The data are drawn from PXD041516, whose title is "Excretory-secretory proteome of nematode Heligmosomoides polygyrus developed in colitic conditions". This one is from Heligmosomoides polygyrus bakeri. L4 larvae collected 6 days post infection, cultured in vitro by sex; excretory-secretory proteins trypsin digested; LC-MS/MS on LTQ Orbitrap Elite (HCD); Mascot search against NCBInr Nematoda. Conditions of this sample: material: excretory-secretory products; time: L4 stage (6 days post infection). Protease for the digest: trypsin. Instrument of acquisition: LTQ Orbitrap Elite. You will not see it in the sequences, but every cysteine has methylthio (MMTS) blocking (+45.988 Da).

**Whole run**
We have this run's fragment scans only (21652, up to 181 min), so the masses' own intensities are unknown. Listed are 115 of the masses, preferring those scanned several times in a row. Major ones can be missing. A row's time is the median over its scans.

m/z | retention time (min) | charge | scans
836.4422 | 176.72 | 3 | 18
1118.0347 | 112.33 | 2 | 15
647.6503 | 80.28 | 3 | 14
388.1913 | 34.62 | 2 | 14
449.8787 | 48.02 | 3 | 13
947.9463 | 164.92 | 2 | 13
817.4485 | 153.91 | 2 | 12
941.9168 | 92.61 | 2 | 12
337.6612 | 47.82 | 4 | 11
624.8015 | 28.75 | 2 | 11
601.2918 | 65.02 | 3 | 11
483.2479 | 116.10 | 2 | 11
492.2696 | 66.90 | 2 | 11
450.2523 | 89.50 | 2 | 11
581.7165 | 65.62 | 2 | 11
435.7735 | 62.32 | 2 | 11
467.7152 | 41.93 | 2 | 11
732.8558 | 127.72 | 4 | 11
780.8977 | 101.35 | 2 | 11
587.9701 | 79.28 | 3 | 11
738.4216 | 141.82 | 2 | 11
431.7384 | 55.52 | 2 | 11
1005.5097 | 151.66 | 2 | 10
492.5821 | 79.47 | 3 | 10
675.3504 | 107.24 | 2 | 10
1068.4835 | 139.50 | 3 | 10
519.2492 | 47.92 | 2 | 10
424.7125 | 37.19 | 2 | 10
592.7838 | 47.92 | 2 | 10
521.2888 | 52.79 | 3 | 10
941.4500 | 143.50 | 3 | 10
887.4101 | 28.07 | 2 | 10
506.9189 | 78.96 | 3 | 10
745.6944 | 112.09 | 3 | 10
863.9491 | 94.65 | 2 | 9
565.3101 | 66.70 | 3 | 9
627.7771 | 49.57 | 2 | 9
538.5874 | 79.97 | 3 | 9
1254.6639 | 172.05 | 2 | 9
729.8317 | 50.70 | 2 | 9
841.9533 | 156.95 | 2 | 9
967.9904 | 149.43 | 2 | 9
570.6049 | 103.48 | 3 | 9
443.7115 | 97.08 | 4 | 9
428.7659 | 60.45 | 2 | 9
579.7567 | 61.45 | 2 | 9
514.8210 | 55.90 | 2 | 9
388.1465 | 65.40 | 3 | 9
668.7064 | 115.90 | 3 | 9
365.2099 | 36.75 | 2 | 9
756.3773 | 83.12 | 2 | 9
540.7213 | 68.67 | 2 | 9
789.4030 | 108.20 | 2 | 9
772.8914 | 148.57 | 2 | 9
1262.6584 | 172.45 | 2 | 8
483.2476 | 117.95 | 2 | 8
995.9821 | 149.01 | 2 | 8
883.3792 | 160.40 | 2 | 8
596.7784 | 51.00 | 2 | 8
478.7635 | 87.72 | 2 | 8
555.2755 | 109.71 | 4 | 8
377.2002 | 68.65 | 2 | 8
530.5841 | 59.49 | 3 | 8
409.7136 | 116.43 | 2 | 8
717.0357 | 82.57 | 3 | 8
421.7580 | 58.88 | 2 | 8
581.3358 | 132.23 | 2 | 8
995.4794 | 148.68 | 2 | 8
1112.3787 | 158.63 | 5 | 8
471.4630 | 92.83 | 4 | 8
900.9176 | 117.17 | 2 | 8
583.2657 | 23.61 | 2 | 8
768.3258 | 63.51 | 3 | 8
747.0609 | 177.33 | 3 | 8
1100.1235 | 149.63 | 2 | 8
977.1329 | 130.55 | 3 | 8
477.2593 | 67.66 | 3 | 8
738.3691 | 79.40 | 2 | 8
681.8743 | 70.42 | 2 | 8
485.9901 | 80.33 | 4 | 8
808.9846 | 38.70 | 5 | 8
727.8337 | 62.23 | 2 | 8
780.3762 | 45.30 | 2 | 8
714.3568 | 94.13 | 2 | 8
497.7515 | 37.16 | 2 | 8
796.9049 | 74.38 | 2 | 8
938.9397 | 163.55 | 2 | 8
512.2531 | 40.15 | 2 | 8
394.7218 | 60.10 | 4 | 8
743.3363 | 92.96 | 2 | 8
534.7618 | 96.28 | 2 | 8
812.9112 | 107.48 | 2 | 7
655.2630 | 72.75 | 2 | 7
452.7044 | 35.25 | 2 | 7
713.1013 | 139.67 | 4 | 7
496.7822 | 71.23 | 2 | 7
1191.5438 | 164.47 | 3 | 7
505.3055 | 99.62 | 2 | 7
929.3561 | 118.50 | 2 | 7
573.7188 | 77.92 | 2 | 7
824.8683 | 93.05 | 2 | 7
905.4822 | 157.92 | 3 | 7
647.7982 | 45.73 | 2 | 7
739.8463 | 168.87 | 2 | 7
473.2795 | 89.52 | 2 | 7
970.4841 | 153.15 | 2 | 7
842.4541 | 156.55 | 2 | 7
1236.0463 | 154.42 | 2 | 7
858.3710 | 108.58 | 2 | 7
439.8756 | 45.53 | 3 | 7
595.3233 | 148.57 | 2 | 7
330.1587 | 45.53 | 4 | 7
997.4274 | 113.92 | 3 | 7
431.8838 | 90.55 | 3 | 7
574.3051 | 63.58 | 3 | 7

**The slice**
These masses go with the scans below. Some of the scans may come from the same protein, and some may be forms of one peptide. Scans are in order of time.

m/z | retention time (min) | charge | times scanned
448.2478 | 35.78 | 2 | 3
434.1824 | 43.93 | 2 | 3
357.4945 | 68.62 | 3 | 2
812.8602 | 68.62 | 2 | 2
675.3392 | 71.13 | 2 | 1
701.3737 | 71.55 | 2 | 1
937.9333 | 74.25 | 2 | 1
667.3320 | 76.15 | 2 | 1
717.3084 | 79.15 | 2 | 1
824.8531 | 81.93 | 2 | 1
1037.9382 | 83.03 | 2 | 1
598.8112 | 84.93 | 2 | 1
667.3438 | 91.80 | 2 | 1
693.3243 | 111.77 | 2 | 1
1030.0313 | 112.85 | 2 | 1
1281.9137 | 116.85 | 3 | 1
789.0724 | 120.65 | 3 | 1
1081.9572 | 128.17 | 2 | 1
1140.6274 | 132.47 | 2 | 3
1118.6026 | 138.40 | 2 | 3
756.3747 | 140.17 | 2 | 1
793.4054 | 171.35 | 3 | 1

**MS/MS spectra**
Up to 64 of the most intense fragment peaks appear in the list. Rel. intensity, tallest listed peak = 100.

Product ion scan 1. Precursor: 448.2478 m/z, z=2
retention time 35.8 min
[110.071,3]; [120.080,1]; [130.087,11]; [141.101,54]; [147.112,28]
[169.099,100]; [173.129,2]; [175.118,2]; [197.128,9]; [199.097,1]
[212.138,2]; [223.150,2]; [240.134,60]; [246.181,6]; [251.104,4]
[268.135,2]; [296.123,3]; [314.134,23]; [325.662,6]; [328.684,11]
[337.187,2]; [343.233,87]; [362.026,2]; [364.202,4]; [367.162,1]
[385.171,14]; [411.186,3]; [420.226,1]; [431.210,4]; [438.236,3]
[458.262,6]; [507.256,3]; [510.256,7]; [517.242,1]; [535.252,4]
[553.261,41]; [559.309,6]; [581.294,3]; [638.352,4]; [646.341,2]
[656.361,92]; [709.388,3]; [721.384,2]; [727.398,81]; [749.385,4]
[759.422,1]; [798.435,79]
Explained peaks: {"b2+": 169.10, "y6+": 656.36, "y3+": 343.23, "y7+": 727.40, "y8+": 798.44, "b3+": 240.13, "a2+": 141.10, "b6+": 553.26, "y1+": 147.11, "internal-PTD": 314.13, "internal-APTD": 385.17, "y1-NH3+": 130.09, "y6++": 328.68, "internal-PV": 197.13, "internal-PTDPV": 510.26, "y2+": 246.18, "y5+": 559.31, "y4+": 458.26, "y6-H2O+": 638.35, "b6-H2O+": 535.25, "b8+": 749.39, "y7++": 364.20, "y7-H2O+": 709.39, "internal-PTD-H2O": 296.12, "b5+": 438.24, "internal-PTDP": 411.19, "a3+": 212.14, "b4+": 337.19, "a8+": 721.38, "b5-H2O+": 420.23}
Candidate: PAAPTDPVK
Confidence: 99%
Protein: SCP domain-containing protein (A0A8L8K1G6)

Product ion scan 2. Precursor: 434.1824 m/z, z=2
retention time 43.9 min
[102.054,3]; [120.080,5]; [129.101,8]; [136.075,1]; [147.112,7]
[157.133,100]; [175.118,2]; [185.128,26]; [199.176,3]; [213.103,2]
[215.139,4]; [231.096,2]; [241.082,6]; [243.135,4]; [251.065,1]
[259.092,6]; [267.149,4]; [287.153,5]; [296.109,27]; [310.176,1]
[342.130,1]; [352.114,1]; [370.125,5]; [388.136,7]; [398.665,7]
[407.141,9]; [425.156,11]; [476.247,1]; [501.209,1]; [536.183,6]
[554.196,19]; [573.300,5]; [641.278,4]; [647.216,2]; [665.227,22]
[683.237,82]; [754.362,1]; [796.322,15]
Explained peaks: {"a2+": 157.13, "y5+": 683.24, "y2+": 296.11, "b2+": 185.13, "y5-H2O+": 665.23, "y4+": 554.20, "y6+": 796.32, "y3+": 425.16, "y3-H2O+": 407.14, "y1-H2O+": 129.10, "y1+": 147.11, "y6++": 398.67, "internal-EEE": 388.14, "y4-H2O+": 536.18, "internal-EE": 259.09, "internal-EE-H2O": 241.08, "internal-EEE-H2O": 370.13, "internal-LE-CO": 215.14, "internal-LE": 243.14, "imm. E": 102.05, "internal-EE-CO": 231.10}
Candidate: ALEEECK
Confidence: 99%
Protein: Inhibitor_I29 domain-containing protein (HPBE_LOCUS19175, A0A183GAU8)

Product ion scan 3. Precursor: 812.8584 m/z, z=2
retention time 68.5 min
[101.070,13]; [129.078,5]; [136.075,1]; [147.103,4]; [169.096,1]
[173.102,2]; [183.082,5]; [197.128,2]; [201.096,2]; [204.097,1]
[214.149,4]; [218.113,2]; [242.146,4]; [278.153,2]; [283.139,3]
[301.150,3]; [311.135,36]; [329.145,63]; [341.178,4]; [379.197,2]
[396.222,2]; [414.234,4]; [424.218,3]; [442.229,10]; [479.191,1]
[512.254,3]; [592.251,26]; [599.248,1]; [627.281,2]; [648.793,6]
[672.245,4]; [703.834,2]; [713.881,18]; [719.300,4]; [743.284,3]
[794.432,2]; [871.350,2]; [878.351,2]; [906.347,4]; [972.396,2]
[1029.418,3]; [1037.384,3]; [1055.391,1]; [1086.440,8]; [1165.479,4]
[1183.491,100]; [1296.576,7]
Explained peaks: {"y11+": 1183.49, "b3+": 329.15, "b3-H2O+": 311.14, "y11++": 592.25, "imm. Q": 101.07, "b4+": 442.23, "y10+": 1086.44, "y12+": 1296.58, "y12++": 648.79, "y11-H2O+": 1165.48, "a4+": 414.23, "a3+": 301.15, "y9+": 1029.42, "y4+": 512.25, "b4-H2O+": 424.22, "y2+": 278.15, "y5+": 627.28, "y7+": 871.35, "internal-QLPG": 396.22, "y8+": 972.40, "imm. Y": 136.08}
Candidate: EAQLPGGTDEDAYMK
Confidence: 99%
Protein: Inhibitor_I29 domain-containing protein (HPBE_LOCUS19175, A0A183GAU8)

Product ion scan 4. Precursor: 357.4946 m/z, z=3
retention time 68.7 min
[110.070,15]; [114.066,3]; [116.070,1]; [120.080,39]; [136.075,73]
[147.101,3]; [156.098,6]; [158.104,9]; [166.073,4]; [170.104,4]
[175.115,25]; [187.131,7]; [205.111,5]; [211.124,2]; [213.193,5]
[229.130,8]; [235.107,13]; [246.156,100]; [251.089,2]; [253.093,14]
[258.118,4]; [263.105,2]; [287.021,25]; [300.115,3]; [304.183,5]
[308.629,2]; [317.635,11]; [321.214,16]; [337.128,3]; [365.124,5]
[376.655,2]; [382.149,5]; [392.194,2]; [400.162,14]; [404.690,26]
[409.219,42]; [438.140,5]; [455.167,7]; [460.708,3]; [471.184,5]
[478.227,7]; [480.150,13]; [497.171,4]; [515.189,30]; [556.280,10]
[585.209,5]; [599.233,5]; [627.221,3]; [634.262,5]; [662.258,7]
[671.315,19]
Explained peaks: {"y2+": 246.16, "imm. Y": 136.08, "y3+": 409.22, "imm. F": 120.08, "b4+": 515.19, "y6++": 404.69, "y5+": 671.32, "imm. H": 110.07, "b3+": 400.16, "internal-HD": 253.09, "a2+": 235.11, "y2-NH3+": 229.13, "b5+": 662.26, "y7++": 478.23, "a5+": 634.26, "b3-H2O+": 382.15, "y3++": 205.11, "y3-NH3+": 392.19, "b2+": 263.11}
Candidate: DFHDFYAR
Confidence: 99%
Protein: Inhibitor_I29 domain-containing protein (HPBE_LOCUS19175, A0A183GAU8)

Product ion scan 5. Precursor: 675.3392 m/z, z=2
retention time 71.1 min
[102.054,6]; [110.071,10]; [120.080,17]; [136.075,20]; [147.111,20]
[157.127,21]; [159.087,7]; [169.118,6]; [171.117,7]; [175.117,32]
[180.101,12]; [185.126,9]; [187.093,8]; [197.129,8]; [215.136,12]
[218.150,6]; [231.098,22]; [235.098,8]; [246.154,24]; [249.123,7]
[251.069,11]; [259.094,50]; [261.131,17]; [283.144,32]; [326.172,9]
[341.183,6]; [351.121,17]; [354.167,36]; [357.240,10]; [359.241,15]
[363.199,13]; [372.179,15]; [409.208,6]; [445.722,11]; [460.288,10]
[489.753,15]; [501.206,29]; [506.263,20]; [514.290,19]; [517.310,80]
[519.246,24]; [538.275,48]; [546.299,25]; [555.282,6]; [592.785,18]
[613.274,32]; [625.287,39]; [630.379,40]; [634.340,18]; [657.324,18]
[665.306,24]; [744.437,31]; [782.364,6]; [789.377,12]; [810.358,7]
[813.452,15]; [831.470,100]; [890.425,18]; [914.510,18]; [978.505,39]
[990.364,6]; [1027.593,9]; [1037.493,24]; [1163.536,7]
Explained peaks: {"y8+": 831.47, "y5+": 517.31, "b2+": 259.09, "y9+": 978.51, "b3-H2O+": 354.17, "y1+": 175.12, "y7+": 744.44, "b4-H2O+": 501.21, "y10++": 546.30, "y2+": 246.15, "a2+": 231.10, "y9-CH4SO+": 914.51, "b3+": 372.18, "y8-H2O+": 813.45, "y9++": 489.75, "y3+": 359.24, "y4+": 460.29, "y10-CH4SO+": 1027.59, "a1+": 102.05}
Candidate: EELM(+15.99)SNLGTIAR
Confidence: 99%
Protein: HATPase_c domain-containing protein (A0A183GNL5)

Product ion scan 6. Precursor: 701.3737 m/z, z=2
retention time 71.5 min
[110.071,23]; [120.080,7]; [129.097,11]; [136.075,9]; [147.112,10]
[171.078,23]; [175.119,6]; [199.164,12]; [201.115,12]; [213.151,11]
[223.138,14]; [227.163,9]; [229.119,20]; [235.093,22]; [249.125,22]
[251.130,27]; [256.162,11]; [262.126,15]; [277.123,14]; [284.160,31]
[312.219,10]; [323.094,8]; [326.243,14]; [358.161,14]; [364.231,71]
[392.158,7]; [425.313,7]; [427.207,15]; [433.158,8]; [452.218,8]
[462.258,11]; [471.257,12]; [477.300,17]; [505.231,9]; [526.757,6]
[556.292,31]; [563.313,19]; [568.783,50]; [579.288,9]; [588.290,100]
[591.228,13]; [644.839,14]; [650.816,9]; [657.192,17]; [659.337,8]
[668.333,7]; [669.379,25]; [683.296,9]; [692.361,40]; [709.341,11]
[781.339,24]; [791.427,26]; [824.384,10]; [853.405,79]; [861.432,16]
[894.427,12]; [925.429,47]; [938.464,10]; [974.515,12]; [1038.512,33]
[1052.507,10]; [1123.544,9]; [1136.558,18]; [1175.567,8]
Explained peaks: {"y11++": 588.29, "b3+": 364.23, "b11-H2O++": 568.78, "y9+": 925.43, "precursor-H2O++": 692.36, "y10+": 1038.51, "y11-CH4SO++": 556.29, "precursor-CH4SO++": 669.38, "imm. H": 110.07, "b11-H2O+": 1136.56, "y9-CH4SO+": 861.43, "y12++": 644.84, "y10-CH4SO+": 974.52, "y7+": 709.34, "y8+": 824.38, "y1+": 147.11, "y11-H2O++": 579.29, "y11+": 1175.57, "y4+": 452.22}
Candidate: LLHITDSGIGM(+15.99)TK
Confidence: 99%
Protein: HATPase_c domain-containing protein (A0A183GNL5)

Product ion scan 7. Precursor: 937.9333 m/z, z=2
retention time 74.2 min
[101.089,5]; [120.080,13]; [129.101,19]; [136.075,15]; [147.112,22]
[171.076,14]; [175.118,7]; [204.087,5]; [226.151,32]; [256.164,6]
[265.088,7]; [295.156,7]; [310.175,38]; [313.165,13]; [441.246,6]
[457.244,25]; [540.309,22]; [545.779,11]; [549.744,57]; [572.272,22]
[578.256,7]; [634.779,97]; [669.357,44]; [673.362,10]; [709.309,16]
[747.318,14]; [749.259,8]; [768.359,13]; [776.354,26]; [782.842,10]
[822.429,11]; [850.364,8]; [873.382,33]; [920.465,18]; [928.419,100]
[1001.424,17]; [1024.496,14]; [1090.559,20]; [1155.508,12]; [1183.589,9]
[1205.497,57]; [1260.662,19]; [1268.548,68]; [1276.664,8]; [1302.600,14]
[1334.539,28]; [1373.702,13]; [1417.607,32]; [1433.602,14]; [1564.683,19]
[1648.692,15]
Explained peaks: {"precursor-H2O++": 928.42, "y9+": 1205.50, "b6+": 669.36, "y2+": 310.18, "y14++": 873.38, "b2+": 226.15, "b12+": 1417.61, "y10+": 1334.54, "y3+": 457.24, "b5+": 540.31, "y4+": 572.27, "y1+": 147.11, "b13+": 1564.68, "y1-H2O+": 129.10, "b12++": 709.31, "y13+": 1648.69, "imm. Y": 136.08, "b9+": 1024.50, "b11+": 1302.60, "y11+": 1433.60, "imm. F": 120.08, "b13++": 782.84, "y6+": 850.36, "internal-PEEYDD": 749.26, "b4+": 441.25}
Candidate: KPSQVEPEEYDDFYK at M+1
Confidence: 99%
Protein: HATPase_c domain-containing protein (A0A183GNL5)

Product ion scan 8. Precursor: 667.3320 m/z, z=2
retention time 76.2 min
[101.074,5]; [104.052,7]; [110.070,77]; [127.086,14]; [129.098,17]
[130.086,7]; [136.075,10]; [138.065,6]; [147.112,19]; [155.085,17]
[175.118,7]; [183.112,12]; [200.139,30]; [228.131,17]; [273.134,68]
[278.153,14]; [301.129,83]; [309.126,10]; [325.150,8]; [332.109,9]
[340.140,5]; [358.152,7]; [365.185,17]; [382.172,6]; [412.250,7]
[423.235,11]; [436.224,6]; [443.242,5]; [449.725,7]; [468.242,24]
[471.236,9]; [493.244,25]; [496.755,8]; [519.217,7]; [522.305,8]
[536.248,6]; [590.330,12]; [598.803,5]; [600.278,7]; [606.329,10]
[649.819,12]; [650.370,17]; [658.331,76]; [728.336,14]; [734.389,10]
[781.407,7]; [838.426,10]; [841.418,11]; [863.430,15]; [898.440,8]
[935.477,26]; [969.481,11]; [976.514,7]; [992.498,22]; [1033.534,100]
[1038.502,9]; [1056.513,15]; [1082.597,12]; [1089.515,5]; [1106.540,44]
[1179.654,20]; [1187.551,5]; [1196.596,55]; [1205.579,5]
Explained peaks: {"precursor-H2O++": 658.33, "y10+": 1106.54, "a2+": 200.14, "y8+": 935.48, "y8++": 468.24, "y9+": 992.50, "y5+": 650.37, "b2+": 228.13, "y3+": 423.24, "y7+": 838.43, "y4+": 522.31, "y9++": 496.76, "b3-NH3+": 325.15, "y6+": 781.41, "y1+": 175.12, "imm. M": 104.05, "b6-NH3+": 536.25, "b4-NH3+": 382.17, "y10-NH3+": 1089.52}
Candidate: QVNGPGMQVTFR
Confidence: 90%
Protein: SCP domain-containing protein (A0A8L8K1G6)

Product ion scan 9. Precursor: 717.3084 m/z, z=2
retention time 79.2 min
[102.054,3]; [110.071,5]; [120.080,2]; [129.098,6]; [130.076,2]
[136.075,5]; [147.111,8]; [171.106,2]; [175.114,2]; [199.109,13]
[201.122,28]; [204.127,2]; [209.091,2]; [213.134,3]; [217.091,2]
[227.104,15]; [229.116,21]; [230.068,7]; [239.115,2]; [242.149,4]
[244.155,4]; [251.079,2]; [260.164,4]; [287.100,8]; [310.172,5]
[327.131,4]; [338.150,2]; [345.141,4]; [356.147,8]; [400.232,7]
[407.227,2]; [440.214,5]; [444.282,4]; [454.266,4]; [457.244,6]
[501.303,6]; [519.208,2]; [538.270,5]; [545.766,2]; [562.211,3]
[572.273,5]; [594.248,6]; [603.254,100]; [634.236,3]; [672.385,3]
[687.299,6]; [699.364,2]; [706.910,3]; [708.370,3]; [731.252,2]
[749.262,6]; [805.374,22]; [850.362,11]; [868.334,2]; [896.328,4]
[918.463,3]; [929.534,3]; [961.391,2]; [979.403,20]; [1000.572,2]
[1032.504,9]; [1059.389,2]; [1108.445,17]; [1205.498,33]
Explained peaks: {"y9++": 603.25, "y9+": 1205.50, "a2+": 201.12, "b2+": 229.12, "y7+": 979.40, "y8+": 1108.45, "internal-EP": 227.10, "internal-EP-CO": 199.11, "y6+": 850.36, "internal-EPE": 356.15, "y1+": 147.11, "y9-H2O++": 594.25, "internal-PEEYDD": 749.26, "y5+": 687.30, "y3+": 457.24, "y2+": 310.17, "y3-NH3+": 440.21, "y4+": 572.27, "imm. Y": 136.08, "internal-PEEYD": 634.24, "imm. E": 102.05, "imm. F": 120.08, "y7-H2O+": 961.39, "internal-PEEY": 519.21, "internal-EP-H2O": 209.09}
Candidate: VEPEEYDDFYK
Confidence: 99%
Protein: HATPase_c domain-containing protein (A0A183GNL5)

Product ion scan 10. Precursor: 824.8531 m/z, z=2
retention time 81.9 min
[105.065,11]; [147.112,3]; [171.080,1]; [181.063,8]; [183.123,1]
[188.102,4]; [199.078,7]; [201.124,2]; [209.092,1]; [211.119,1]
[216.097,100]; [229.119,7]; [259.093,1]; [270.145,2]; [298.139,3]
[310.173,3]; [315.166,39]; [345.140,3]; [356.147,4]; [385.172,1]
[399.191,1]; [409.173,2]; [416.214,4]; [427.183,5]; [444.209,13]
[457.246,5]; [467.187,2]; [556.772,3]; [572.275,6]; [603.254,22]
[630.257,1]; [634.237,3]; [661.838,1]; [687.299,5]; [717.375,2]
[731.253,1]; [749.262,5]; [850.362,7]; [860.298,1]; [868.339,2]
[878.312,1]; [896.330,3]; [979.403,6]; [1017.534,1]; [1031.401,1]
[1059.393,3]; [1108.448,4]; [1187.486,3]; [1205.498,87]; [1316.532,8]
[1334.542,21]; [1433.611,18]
Against scan 9, this peptide measures about 215.09 Da heavier. The peaks in common include scan 9's y3+, y4+, y5+, y6+, y7+, y8+, y9+ and y9++. Shifted by that mass: that scan's b2+ to 444.21 (b4+ here).
Explained peaks: {"b2+": 216.10, "y9+": 1205.50, "b3+": 315.17, "y9++": 603.25, "y10+": 1334.54, "y11+": 1433.61, "b4+": 444.21, "y10-H2O+": 1316.53, "y6+": 850.36, "internal-VE": 229.12, "y7+": 979.40, "y4+": 572.28, "internal-PEEYDD": 749.26, "y5+": 687.30, "b4-NH3+": 427.18, "y3+": 457.25, "y8+": 1108.45, "a4+": 416.21, "internal-EPE": 356.15, "a2+": 188.10, "b3-NH3+": 298.14, "y2+": 310.17, "y1+": 147.11, "y9-H2O+": 1187.49, "internal-PEEYD": 634.24, "internal-VE-CO": 201.12, "internal-EE": 259.09}
Candidate: SQVEPEEYDDFYK
Confidence: 99%
Protein: HATPase_c domain-containing protein (A0A183GNL5)

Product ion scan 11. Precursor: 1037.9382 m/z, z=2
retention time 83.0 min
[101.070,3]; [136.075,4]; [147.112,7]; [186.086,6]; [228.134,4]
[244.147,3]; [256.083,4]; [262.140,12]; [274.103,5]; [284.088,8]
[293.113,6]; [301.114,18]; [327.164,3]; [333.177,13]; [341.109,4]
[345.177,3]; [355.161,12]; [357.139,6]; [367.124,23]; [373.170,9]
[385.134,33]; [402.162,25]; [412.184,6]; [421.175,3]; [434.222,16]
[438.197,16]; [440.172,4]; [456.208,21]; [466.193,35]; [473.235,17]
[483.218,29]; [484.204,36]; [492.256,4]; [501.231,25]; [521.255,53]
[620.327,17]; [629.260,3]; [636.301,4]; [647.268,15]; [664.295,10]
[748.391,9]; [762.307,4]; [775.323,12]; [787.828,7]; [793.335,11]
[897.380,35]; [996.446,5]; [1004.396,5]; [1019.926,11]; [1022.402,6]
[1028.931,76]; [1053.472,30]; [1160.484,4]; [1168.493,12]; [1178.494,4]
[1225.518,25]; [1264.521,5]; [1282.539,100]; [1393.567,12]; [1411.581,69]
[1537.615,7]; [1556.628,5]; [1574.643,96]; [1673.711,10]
Explained peaks: {"y13+": 1282.54, "y15+": 1574.64, "precursor-H2O++": 1028.93, "y14+": 1411.58, "y5+": 521.26, "b5-NH3+": 484.20, "y8+": 897.38, "b4-NH3+": 385.13, "y10+": 1053.47, "b5-H2O+": 483.22, "y12+": 1225.52, "b4+": 402.16, "b5+": 501.23, "b3+": 301.11, "y6+": 620.33, "a5+": 473.24, "y4+": 434.22, "b6-NH3+": 647.27, "y3+": 333.18, "y2+": 262.14, "b7-H2O+": 775.32, "y14-H2O+": 1393.57, "y11+": 1168.49, "b7+": 793.34, "y16+": 1673.71, "b6+": 664.30, "internal-GDTV": 373.17, "b3-NH3+": 284.09, "y15++": 787.83, "y1+": 147.11, "b2+": 186.09, "internal-YE": 293.11, "b10+": 1022.40, "y13-H2O+": 1264.52, "b10-H2O+": 1004.40, "y15-H2O+": 1556.63, "internal-GDT": 274.10, "y9+": 996.45, "b12+": 1178.49, "b12-H2O+": 1160.48, "a6+": 636.30, "imm. Y": 136.08, "internal-QV": 228.13, "a1+": 101.07}
Candidate: QGDTVYEGGDGVCQVSTADK
Confidence: 99%
Protein: SCP domain-containing protein (A0A8L8K1G6)

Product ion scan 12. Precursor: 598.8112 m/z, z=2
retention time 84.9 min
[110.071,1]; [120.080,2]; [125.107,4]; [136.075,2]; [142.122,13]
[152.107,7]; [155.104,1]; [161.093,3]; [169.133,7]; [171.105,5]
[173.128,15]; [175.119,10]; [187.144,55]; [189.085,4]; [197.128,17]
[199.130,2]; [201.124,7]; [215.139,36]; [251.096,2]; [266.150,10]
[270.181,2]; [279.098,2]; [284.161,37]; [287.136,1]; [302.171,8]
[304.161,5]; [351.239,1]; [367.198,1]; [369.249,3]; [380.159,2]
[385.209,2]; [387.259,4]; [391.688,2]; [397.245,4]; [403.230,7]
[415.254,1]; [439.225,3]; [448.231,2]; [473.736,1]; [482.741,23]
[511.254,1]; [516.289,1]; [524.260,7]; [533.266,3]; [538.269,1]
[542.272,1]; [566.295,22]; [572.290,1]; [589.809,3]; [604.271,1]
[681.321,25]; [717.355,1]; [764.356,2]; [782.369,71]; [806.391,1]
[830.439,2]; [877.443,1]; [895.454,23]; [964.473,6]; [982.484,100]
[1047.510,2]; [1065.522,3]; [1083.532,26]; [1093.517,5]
Explained peaks: {"y8+": 982.48, "y6+": 782.37, "a2+": 187.14, "b3-H2O+": 284.16, "b2+": 215.14, "y9+": 1083.53, "y5+": 681.32, "y7+": 895.45, "y8-H2O++": 482.74, "y4+": 566.30, "b2-H2O+": 197.13, "internal-SL-CO": 173.13, "y1+": 175.12, "b3+": 302.17, "internal-SL": 201.12, "y3+": 403.23, "y8-H2O+": 964.47, "y2+": 304.16, "internal-TS": 189.09, "b4-H2O+": 397.25, "a4+": 387.26, "y9-H2O++": 533.27, "y9-H2O+": 1065.52, "precursor-H2O++": 589.81, "y7-H2O++": 439.23, "internal-TS-CO": 161.09, "y6++": 391.69, "y7++": 448.23, "y6-H2O+": 764.36, "imm. Y": 136.08, "internal-DY": 279.10, "y2-NH3+": 287.14, "y9++": 542.27, "y7-H2O+": 877.44, "b4+": 415.25}
Candidate: LTSLTDYVER
Confidence: 99%
Protein: HATPase_c domain-containing protein (A0A183GNL5)

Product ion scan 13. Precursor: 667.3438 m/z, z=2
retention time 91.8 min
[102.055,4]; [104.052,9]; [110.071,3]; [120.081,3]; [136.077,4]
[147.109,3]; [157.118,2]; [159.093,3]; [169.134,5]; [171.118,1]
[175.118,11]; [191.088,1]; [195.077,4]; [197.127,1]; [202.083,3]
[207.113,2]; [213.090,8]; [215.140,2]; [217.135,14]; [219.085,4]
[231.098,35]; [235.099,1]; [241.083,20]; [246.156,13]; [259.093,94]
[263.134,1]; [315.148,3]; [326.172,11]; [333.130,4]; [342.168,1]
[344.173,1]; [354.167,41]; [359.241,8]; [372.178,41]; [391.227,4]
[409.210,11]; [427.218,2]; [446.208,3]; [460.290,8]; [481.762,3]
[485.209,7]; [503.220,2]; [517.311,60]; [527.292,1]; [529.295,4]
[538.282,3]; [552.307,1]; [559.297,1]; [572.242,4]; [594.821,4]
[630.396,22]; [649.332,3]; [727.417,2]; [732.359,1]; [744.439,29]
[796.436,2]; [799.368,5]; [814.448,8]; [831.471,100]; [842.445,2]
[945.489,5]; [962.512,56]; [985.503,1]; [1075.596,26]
Against scan 5, this peptide measures about 15.99 Da lighter. The peaks in common include scan 5's b3+, y1+, y2+, y3+, y4+, y5+, y7+ and y8+. Moved by the same mass, divided by the ion's charge: that scan's y9+ to 962.51, y9++ to 481.76.
Explained peaks: {"y8+": 831.47, "b2+": 259.09, "y5+": 517.31, "y9+": 962.51, "b3-H2O+": 354.17, "b3+": 372.18, "a2+": 231.10, "y7+": 744.44, "y10+": 1075.60, "y6+": 630.40, "b2-H2O+": 241.08, "y2+": 246.16, "y1+": 175.12, "imm. M": 104.05, "y4+": 460.29, "y3+": 359.24, "y8-NH3+": 814.45, "b4-H2O+": 485.21, "y9-NH3+": 945.49, "b7-H2O+": 799.37, "y10-H2O++": 529.30, "a1+": 102.06, "b5-H2O+": 572.24, "y9++": 481.76, "internal-SN": 202.08, "internal-LMSN": 446.21, "b4+": 503.22, "internal-TI": 215.14, "y7-NH3+": 727.42, "internal-TI-H2O": 197.13}
Candidate: EELMSNLGTIAR
Confidence: 99%
Protein: HATPase_c domain-containing protein (A0A183GNL5)

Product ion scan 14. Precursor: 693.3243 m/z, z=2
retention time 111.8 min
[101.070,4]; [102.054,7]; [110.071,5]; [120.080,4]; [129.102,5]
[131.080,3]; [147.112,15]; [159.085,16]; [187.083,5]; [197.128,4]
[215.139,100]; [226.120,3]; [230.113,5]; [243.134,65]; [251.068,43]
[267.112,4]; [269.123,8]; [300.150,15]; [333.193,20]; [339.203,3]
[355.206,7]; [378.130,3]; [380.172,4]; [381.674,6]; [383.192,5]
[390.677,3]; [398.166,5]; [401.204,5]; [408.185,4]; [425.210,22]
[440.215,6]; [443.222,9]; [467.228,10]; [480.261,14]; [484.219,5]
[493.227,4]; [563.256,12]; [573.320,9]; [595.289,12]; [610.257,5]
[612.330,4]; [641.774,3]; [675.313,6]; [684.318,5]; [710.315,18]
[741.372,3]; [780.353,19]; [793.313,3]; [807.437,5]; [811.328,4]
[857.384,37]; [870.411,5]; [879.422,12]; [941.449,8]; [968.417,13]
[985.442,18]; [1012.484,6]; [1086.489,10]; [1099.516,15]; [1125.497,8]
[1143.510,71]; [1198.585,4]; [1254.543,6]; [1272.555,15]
Explained peaks: {"a2+": 215.14, "y9+": 1143.51, "b2+": 243.13, "y6+": 857.38, "y2+": 333.19, "y5+": 710.32, "y7+": 985.44, "y10+": 1272.56, "y1+": 147.11, "y3+": 480.26, "y7-NH3+": 968.42, "y9-H2O++": 563.26, "y4+": 595.29, "y8+": 1086.49, "y9-H2O+": 1125.50, "imm. E": 102.05, "y10-H2O+": 1254.54, "y7-H2O++": 484.22, "precursor-H2O++": 684.32, "internal-TQ": 230.11, "b4-H2O+": 383.19, "y1-H2O+": 129.10, "b4+": 401.20, "imm. F": 120.08, "y7++": 493.23, "imm. Q": 101.07, "internal-FDD": 378.13}
Candidate: LEGTQFDDFWK
Confidence: 99%
Protein: HATPase_c domain-containing protein (A0A183GNL5)

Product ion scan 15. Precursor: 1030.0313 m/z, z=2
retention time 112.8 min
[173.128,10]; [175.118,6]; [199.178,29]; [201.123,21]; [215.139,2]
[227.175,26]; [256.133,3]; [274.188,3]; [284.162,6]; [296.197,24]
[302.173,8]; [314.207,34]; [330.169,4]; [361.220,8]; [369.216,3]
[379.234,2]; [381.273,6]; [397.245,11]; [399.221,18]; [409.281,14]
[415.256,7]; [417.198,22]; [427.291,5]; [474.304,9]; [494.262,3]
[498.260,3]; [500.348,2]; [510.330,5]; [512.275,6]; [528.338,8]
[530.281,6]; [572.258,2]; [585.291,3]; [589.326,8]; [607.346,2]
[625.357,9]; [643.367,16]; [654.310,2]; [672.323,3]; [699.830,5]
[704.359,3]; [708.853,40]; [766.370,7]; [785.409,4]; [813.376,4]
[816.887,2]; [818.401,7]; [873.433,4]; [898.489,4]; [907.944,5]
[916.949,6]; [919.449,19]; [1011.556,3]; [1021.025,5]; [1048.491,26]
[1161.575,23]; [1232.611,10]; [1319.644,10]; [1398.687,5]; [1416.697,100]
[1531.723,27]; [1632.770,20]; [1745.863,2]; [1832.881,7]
Explained peaks: {"y13+": 1416.70, "y13++": 708.85, "b3+": 314.21, "a2+": 199.18, "y14+": 1531.72, "b2+": 227.18, "y9+": 1048.49, "b3-H2O+": 296.20, "y10+": 1161.58, "internal-SLTD": 417.20, "internal-IS": 201.12, "y15+": 1632.77, "y8+": 919.45, "b6+": 643.37, "b4-H2O+": 409.28, "y12+": 1319.64, "y11+": 1232.61, "internal-IS-CO": 173.13, "b6-H2O+": 625.36, "y4+": 474.30, "internal-SLT": 302.17, "b5+": 528.34, "y3+": 361.22, "y5+": 589.33, "y7+": 818.40, "y14++": 766.37, "internal-ISLT": 415.26, "y17+": 1832.88, "internal-SLT-H2O": 284.16, "y17++": 916.95, "y1+": 175.12, "y17-H2O++": 907.94, "b4+": 427.29, "b5-H2O+": 510.33, "precursor-H2O++": 1021.03, "y13-H2O+": 1398.69, "internal-LTD": 330.17, "b9+": 898.49, "y16++": 873.43, "internal-PSAL": 369.22, "y6+": 704.36, "y2+": 274.19, "internal-LT": 215.14, "y15++": 816.89, "a5+": 500.35, "y16+": 1745.86}
Candidate: LISLTDPSALETNDDLSVR
Confidence: 99%
Protein: HATPase_c domain-containing protein (A0A183GNL5)

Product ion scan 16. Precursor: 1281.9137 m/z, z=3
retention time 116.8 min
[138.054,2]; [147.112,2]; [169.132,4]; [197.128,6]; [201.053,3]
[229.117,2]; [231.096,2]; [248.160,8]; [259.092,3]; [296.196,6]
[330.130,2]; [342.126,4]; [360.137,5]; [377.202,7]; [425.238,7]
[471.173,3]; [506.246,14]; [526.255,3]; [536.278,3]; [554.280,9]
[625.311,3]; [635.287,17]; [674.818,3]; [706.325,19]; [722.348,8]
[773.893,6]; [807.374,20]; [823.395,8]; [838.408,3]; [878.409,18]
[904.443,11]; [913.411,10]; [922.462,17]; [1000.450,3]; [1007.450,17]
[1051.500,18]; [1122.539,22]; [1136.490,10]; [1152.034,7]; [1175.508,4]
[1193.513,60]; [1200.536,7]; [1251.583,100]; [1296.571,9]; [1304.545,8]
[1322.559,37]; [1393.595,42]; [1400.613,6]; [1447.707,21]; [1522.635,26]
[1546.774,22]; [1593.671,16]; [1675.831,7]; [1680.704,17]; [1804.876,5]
Explained peaks: {"b12+": 1251.58, "y11+": 1193.51, "y13+": 1393.60, "y12+": 1322.56, "y14+": 1522.64, "b11+": 1122.54, "b15+": 1546.77, "b14+": 1447.71, "y7+": 807.37, "y6+": 706.33, "b10+": 1051.50, "y8+": 878.41, "b9+": 922.46, "y9+": 1007.45, "y5+": 635.29, "y16+": 1680.70, "y15+": 1593.67, "y4+": 506.25, "b9-H2O+": 904.44, "y10+": 1136.49, "internal-PVVEE": 554.28, "b8+": 823.40, "y2+": 248.16, "y12-H2O+": 1304.55, "b7+": 722.35, "internal-EPVV": 425.24, "b16+": 1675.83, "y3+": 377.20, "internal-PV": 197.13, "b15++": 773.89, "internal-PVV": 296.20, "internal-EET": 360.14, "y11-H2O+": 1175.51, "internal-EET-H2O": 342.13, "internal-PV-CO": 169.13, "b5+": 536.28, "b13++": 674.82, "b10++": 526.26, "internal-EE": 259.09, "b16++": 838.41, "internal-ET": 231.10, "internal-EAE": 330.13, "b2+": 229.12, "y1+": 147.11}
Candidate: LDVAHDATVEAEPVVEETEESAEAEGEEATAEEETK
Confidence: 90%
Protein: HATPase_c domain-containing protein (A0A183GNL5)

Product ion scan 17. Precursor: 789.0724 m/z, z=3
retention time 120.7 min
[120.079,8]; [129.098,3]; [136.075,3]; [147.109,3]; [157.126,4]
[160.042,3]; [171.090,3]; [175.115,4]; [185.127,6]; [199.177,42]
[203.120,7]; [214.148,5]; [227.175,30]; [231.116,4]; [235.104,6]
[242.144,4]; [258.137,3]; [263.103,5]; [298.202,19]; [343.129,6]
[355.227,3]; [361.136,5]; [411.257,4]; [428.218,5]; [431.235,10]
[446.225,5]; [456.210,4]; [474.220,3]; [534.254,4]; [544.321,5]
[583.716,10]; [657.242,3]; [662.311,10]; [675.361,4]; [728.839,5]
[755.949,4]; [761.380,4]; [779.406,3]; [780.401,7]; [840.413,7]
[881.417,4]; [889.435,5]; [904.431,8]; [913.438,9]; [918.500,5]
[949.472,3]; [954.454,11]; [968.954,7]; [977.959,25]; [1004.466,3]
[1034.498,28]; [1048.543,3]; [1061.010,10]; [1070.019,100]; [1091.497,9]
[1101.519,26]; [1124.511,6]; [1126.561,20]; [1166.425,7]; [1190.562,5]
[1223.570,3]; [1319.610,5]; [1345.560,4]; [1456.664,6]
Explained peaks: {"y18++": 1070.02, "a2+": 199.18, "b2+": 227.18, "y17++": 1034.50, "y16++": 977.96, "y19++": 1126.56, "y18-H2O++": 1061.01, "y5+": 662.31, "y9+": 1091.50, "y15++": 913.44, "y15-H2O++": 904.43, "y16-H2O++": 968.95, "internal-LA": 185.13, "y12+": 1456.66, "y11+": 1319.61, "y10+": 1190.56, "y7+": 889.44, "y12++": 728.84, "y6+": 761.38, "y4+": 534.25, "y8+": 1004.47}
Candidate: ILALEQQLHEVSDQVQEETR
Confidence: 99%
Protein: Myosin tail domain-containing protein (HPBE_LOCUS22694, A0A3P8C611)

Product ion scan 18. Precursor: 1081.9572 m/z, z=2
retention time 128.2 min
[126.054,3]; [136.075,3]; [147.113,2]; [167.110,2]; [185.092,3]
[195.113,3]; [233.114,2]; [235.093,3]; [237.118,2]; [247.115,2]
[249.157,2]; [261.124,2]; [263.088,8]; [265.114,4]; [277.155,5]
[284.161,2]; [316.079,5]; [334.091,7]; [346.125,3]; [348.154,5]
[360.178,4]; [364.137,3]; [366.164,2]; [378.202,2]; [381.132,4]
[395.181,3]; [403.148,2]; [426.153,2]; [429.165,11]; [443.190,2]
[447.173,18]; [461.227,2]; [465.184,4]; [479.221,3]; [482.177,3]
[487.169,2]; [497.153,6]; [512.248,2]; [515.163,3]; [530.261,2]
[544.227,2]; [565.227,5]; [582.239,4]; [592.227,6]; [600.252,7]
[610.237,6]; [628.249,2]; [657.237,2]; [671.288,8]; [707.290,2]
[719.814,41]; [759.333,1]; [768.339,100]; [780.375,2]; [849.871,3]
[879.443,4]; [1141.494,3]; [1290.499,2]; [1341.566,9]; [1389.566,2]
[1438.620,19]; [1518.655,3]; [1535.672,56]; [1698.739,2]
Explained peaks: {"y14++": 768.34, "y14+": 1535.67, "y13++": 719.81, "y13+": 1438.62, "b4-H2O+": 447.17, "y12+": 1341.57, "y12++": 671.29, "b2+": 263.09, "a5+": 600.25, "b5-H2O+": 610.24, "internal-TTY-H2O": 348.15, "b4+": 465.18, "y8+": 879.44, "b3+": 364.14, "b3-H2O+": 346.13, "imm. Y": 136.08, "y15++": 849.87, "a2+": 235.09, "internal-CTTY": 515.16, "internal-PP": 195.11, "y14-NH3+": 1518.66, "y3+": 395.18, "y7+": 780.38, "b5+": 628.25, "b6-H2O+": 707.29, "internal-PPPTCD": 657.24, "y1+": 147.11, "internal-TTY": 366.16, "y15+": 1698.74, "internal-YP": 261.12, "y14-H2O++": 759.33}
Candidate: LCTTYPPPTCDVNTGLCVK
Confidence: 99%
Protein: SCP domain-containing protein (A0A8L8K1G6)

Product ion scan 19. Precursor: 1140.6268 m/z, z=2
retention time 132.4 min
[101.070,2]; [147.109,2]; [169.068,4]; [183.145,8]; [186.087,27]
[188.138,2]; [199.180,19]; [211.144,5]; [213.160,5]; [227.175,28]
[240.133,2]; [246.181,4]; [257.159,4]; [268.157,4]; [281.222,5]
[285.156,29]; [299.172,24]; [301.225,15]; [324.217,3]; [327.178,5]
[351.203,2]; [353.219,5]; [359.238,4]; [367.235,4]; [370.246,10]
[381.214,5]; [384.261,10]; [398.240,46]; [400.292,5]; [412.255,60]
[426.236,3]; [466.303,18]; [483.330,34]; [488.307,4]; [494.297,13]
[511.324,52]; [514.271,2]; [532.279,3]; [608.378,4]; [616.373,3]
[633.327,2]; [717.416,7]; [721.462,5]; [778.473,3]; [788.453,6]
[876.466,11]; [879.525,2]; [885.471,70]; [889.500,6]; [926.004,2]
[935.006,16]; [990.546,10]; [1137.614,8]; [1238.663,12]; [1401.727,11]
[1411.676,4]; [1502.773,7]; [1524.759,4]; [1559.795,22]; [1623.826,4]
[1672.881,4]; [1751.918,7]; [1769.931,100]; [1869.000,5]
Explained peaks: {"y16+": 1769.93, "y16++": 885.47, "b4+": 412.26, "b5+": 511.32, "internal-IGQV": 398.24, "a5+": 483.33, "internal-GQV": 285.16, "b2+": 227.18, "internal-GQ": 186.09, "internal-IGQ": 299.17, "y14+": 1559.80, "a2+": 199.18, "y17++": 935.01, "b5-NH3+": 494.30, "y11+": 1238.66, "y12+": 1401.73, "y16-H2O++": 876.47, "a4+": 384.26, "y9+": 990.55, "y10+": 1137.61, "y13+": 1502.77, "y6+": 717.42, "y16-H2O+": 1751.92, "y8+": 889.50, "y7+": 788.45, "y17+": 1869.00, "internal-IV": 213.16, "internal-PI": 211.14, "b7+": 721.46, "b6+": 608.38, "y2+": 246.18, "y15+": 1672.88, "y4+": 488.31, "internal-VPIG": 367.24, "y5+": 616.37, "internal-PIGTY": 532.28, "internal-PIGTYT": 633.33, "imm. Q": 101.07, "b9+": 879.53, "y17-H2O++": 926.00}
Candidate: LIGQVPIGTYTFTTATQEIVK
Confidence: 99%
Protein: SCP domain-containing protein (A0A8L8K1G6)

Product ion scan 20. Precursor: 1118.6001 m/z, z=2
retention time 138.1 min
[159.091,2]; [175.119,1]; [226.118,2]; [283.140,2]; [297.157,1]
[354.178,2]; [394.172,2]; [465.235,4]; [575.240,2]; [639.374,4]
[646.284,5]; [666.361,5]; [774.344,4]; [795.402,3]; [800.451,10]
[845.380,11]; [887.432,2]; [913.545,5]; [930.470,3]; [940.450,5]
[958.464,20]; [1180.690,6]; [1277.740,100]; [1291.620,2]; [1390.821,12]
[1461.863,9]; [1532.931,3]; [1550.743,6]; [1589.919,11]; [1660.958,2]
Explained peaks: {"y12+": 1277.74, "b10+": 958.46, "y13+": 1390.82, "y16+": 1589.92, "b9+": 845.38, "y7+": 800.45, "y14+": 1461.86, "y11+": 1180.69, "b10-H2O+": 940.45, "b6+": 646.28, "b8+": 774.34, "y12++": 639.37, "a10+": 930.47, "internal-GPQ": 283.14, "y17+": 1660.96, "internal-GPQA": 354.18, "internal-PQ": 226.12, "internal-PQA": 297.16, "y1+": 175.12}
Candidate: YEGPQAGAALPPAVLPLGNMIR at M+1
Confidence: 90%
Protein: SCP domain-containing protein (A0A8L8K1G6)

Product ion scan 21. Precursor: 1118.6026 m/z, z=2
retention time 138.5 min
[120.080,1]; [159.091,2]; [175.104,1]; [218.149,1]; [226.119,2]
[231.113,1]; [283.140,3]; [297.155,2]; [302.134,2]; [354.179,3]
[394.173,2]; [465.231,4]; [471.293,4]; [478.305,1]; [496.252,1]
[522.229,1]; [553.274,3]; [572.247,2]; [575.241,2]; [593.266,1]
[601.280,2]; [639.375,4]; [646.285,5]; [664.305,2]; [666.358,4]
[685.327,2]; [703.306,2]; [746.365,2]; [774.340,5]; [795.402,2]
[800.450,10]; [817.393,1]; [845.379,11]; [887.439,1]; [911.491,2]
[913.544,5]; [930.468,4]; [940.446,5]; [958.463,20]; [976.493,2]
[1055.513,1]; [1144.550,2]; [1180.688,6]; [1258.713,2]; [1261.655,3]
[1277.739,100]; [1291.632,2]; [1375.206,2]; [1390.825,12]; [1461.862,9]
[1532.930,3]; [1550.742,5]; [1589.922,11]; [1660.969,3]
Explained peaks: {"y12+": 1277.74, "b10+": 958.46, "y13+": 1390.83, "b9+": 845.38, "y16+": 1589.92, "y7+": 800.45, "y14+": 1461.86, "y11+": 1180.69, "b10-H2O+": 940.45, "b8+": 774.34, "b6+": 646.29, "a10+": 930.47, "y12++": 639.38, "y17+": 1660.97, "internal-GPQ": 283.14, "internal-GPQA": 354.18, "internal-PQ": 226.12, "b5+": 575.24, "b7+": 703.31, "internal-PQA": 297.16, "internal-PQAGAA": 496.25, "b11+": 1055.51, "internal-PPAVL": 478.31}
Candidate: YEGPQAGAALPPAVLPLGNMIR at M+1
Confidence: 90%
Protein: SCP domain-containing protein (A0A8L8K1G6)

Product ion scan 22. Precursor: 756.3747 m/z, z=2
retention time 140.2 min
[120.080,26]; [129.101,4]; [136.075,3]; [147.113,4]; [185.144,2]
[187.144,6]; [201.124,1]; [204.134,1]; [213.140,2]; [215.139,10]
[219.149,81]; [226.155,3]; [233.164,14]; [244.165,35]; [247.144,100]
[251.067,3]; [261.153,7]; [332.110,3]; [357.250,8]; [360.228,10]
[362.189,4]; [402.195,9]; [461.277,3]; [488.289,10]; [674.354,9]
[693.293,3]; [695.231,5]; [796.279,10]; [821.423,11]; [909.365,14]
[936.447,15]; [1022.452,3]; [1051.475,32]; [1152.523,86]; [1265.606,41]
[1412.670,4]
Explained peaks: {"b2+": 247.14, "y10+": 1152.52, "a2+": 219.15, "y11+": 1265.61, "y2+": 244.17, "y9+": 1051.48, "imm. F": 120.08, "y8+": 936.45, "y7+": 821.42, "internal-IT": 215.14, "y4+": 488.29, "b3+": 360.23, "y6+": 674.35, "y3+": 357.25, "internal-IT-CO": 187.14, "y12+": 1412.67, "y1-H2O+": 129.10, "y1+": 147.11, "b4+": 461.28, "y2-H2O+": 226.16, "internal-TDD": 332.11}
Candidate: VFITDDFADMLPK
Confidence: 99%
Protein: HATPase_c domain-containing protein (A0A183GNL5)

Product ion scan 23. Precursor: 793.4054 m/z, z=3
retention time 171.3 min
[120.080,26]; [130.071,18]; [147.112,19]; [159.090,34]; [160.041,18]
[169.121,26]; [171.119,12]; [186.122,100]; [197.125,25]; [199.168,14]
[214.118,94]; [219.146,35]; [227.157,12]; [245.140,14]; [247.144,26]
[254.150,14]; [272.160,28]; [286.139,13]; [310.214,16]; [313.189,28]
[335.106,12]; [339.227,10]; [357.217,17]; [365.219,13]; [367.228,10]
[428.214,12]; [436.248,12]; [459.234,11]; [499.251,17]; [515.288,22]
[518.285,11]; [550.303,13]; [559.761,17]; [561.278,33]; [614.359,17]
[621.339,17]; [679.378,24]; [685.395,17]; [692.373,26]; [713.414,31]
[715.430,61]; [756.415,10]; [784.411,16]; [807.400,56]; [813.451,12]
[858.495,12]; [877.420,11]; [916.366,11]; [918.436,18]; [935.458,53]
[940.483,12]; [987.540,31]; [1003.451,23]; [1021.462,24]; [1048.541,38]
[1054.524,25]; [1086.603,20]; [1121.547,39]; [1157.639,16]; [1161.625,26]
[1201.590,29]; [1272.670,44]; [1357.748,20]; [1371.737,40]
Explained peaks: {"y8+": 807.40, "y9+": 935.46, "y10+": 1048.54, "imm. W": 159.09, "y11+": 1161.63, "imm. F": 120.08, "y7+": 692.37, "b2+": 247.14, "y13++": 679.38, "b9+": 1021.46, "b9-H2O+": 1003.45, "y13+": 1357.75, "y1+": 147.11, "y9-NH3+": 918.44, "y6+": 621.34, "internal-PVL": 310.21, "internal-EGV": 286.14, "y5+": 550.30, "y3+": 365.22, "internal-LQDA": 428.21}
Candidate: VFTEGVDSWPVLLQDAANAFAK
Confidence: 99%
Protein: SCP domain-containing protein (A0A8L8K1G6)

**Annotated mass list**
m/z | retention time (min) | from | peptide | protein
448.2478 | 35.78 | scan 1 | PAAPTDPVK | SCP domain-containing protein (A0A8L8K1G6)
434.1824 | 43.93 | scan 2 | ALEEECK | Inhibitor_I29 domain-containing protein (A0A183GAU8)
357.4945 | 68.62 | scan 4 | DFHDFYAR | Inhibitor_I29 domain-containing protein (A0A183GAU8)
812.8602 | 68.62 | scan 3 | EAQLPGGTDEDAYMK | Inhibitor_I29 domain-containing protein (A0A183GAU8)
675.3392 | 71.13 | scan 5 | EELM(+15.99)SNLGTIAR | HATPase_c domain-containing protein (A0A183GNL5)
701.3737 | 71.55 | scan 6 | LLHITDSGIGM(+15.99)TK | HATPase_c domain-containing protein (A0A183GNL5)
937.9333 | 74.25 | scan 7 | KPSQVEPEEYDDFYK at M+1 | HATPase_c domain-containing protein (A0A183GNL5)
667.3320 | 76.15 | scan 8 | QVNGPGMQVTFR | SCP domain-containing protein (A0A8L8K1G6)
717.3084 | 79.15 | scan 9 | VEPEEYDDFYK | HATPase_c domain-containing protein (A0A183GNL5)
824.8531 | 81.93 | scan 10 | SQVEPEEYDDFYK | HATPase_c domain-containing protein (A0A183GNL5)
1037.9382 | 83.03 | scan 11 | QGDTVYEGGDGVCQVSTADK | SCP domain-containing protein (A0A8L8K1G6)
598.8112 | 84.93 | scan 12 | LTSLTDYVER | HATPase_c domain-containing protein (A0A183GNL5)
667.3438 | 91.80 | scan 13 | EELMSNLGTIAR | HATPase_c domain-containing protein (A0A183GNL5)
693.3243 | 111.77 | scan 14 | LEGTQFDDFWK | HATPase_c domain-containing protein (A0A183GNL5)
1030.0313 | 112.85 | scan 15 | LISLTDPSALETNDDLSVR | HATPase_c domain-containing protein (A0A183GNL5)
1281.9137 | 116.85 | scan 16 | LDVAHDATVEAEPVVEETEESAEAEGEEATAEEETK | HATPase_c domain-containing protein (A0A183GNL5)
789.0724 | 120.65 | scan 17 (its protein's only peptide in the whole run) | ILALEQQLHEVSDQVQEETR | Myosin tail domain-containing protein (A0A3P8C611) (rests on one peptide)
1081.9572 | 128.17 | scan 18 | LCTTYPPPTCDVNTGLCVK | SCP domain-containing protein (A0A8L8K1G6)
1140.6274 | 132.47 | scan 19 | LIGQVPIGTYTFTTATQEIVK | SCP domain-containing protein (A0A8L8K1G6)
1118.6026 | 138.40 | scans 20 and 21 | YEGPQAGAALPPAVLPLGNMIR at M+1 | SCP domain-containing protein (A0A8L8K1G6)
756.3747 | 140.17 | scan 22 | VFITDDFADMLPK | HATPase_c domain-containing protein (A0A183GNL5)
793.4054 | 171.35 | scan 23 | VFTEGVDSWPVLLQDAANAFAK | SCP domain-containing protein (A0A8L8K1G6)

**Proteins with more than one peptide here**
- Scans 1, 8, 11, 18, 19, 20, 21 and 23: 7 peptides of SCP domain-containing protein (A0A8L8K1G6). These scans cover residues 110-162, 190-228, 339-359 and 367-378 of its 401 residues.
- Scans 2, 3 and 4: 3 peptides of Inhibitor_I29 domain-containing protein (HPBE_LOCUS19175, A0A183GAU8). These scans cover residues 35-49 and 64-78 of its 96 residues.
- Scans 5, 6, 7, 9, 10, 12, 13, 14, 15, 16 and 22: 10 peptides of HATPase_c domain-containing protein (A0A183GNL5). These scans cover residues 57-75, 84-108, 279-293, 348-360, 407-417, 452-461 and 678-713 of its 721 residues.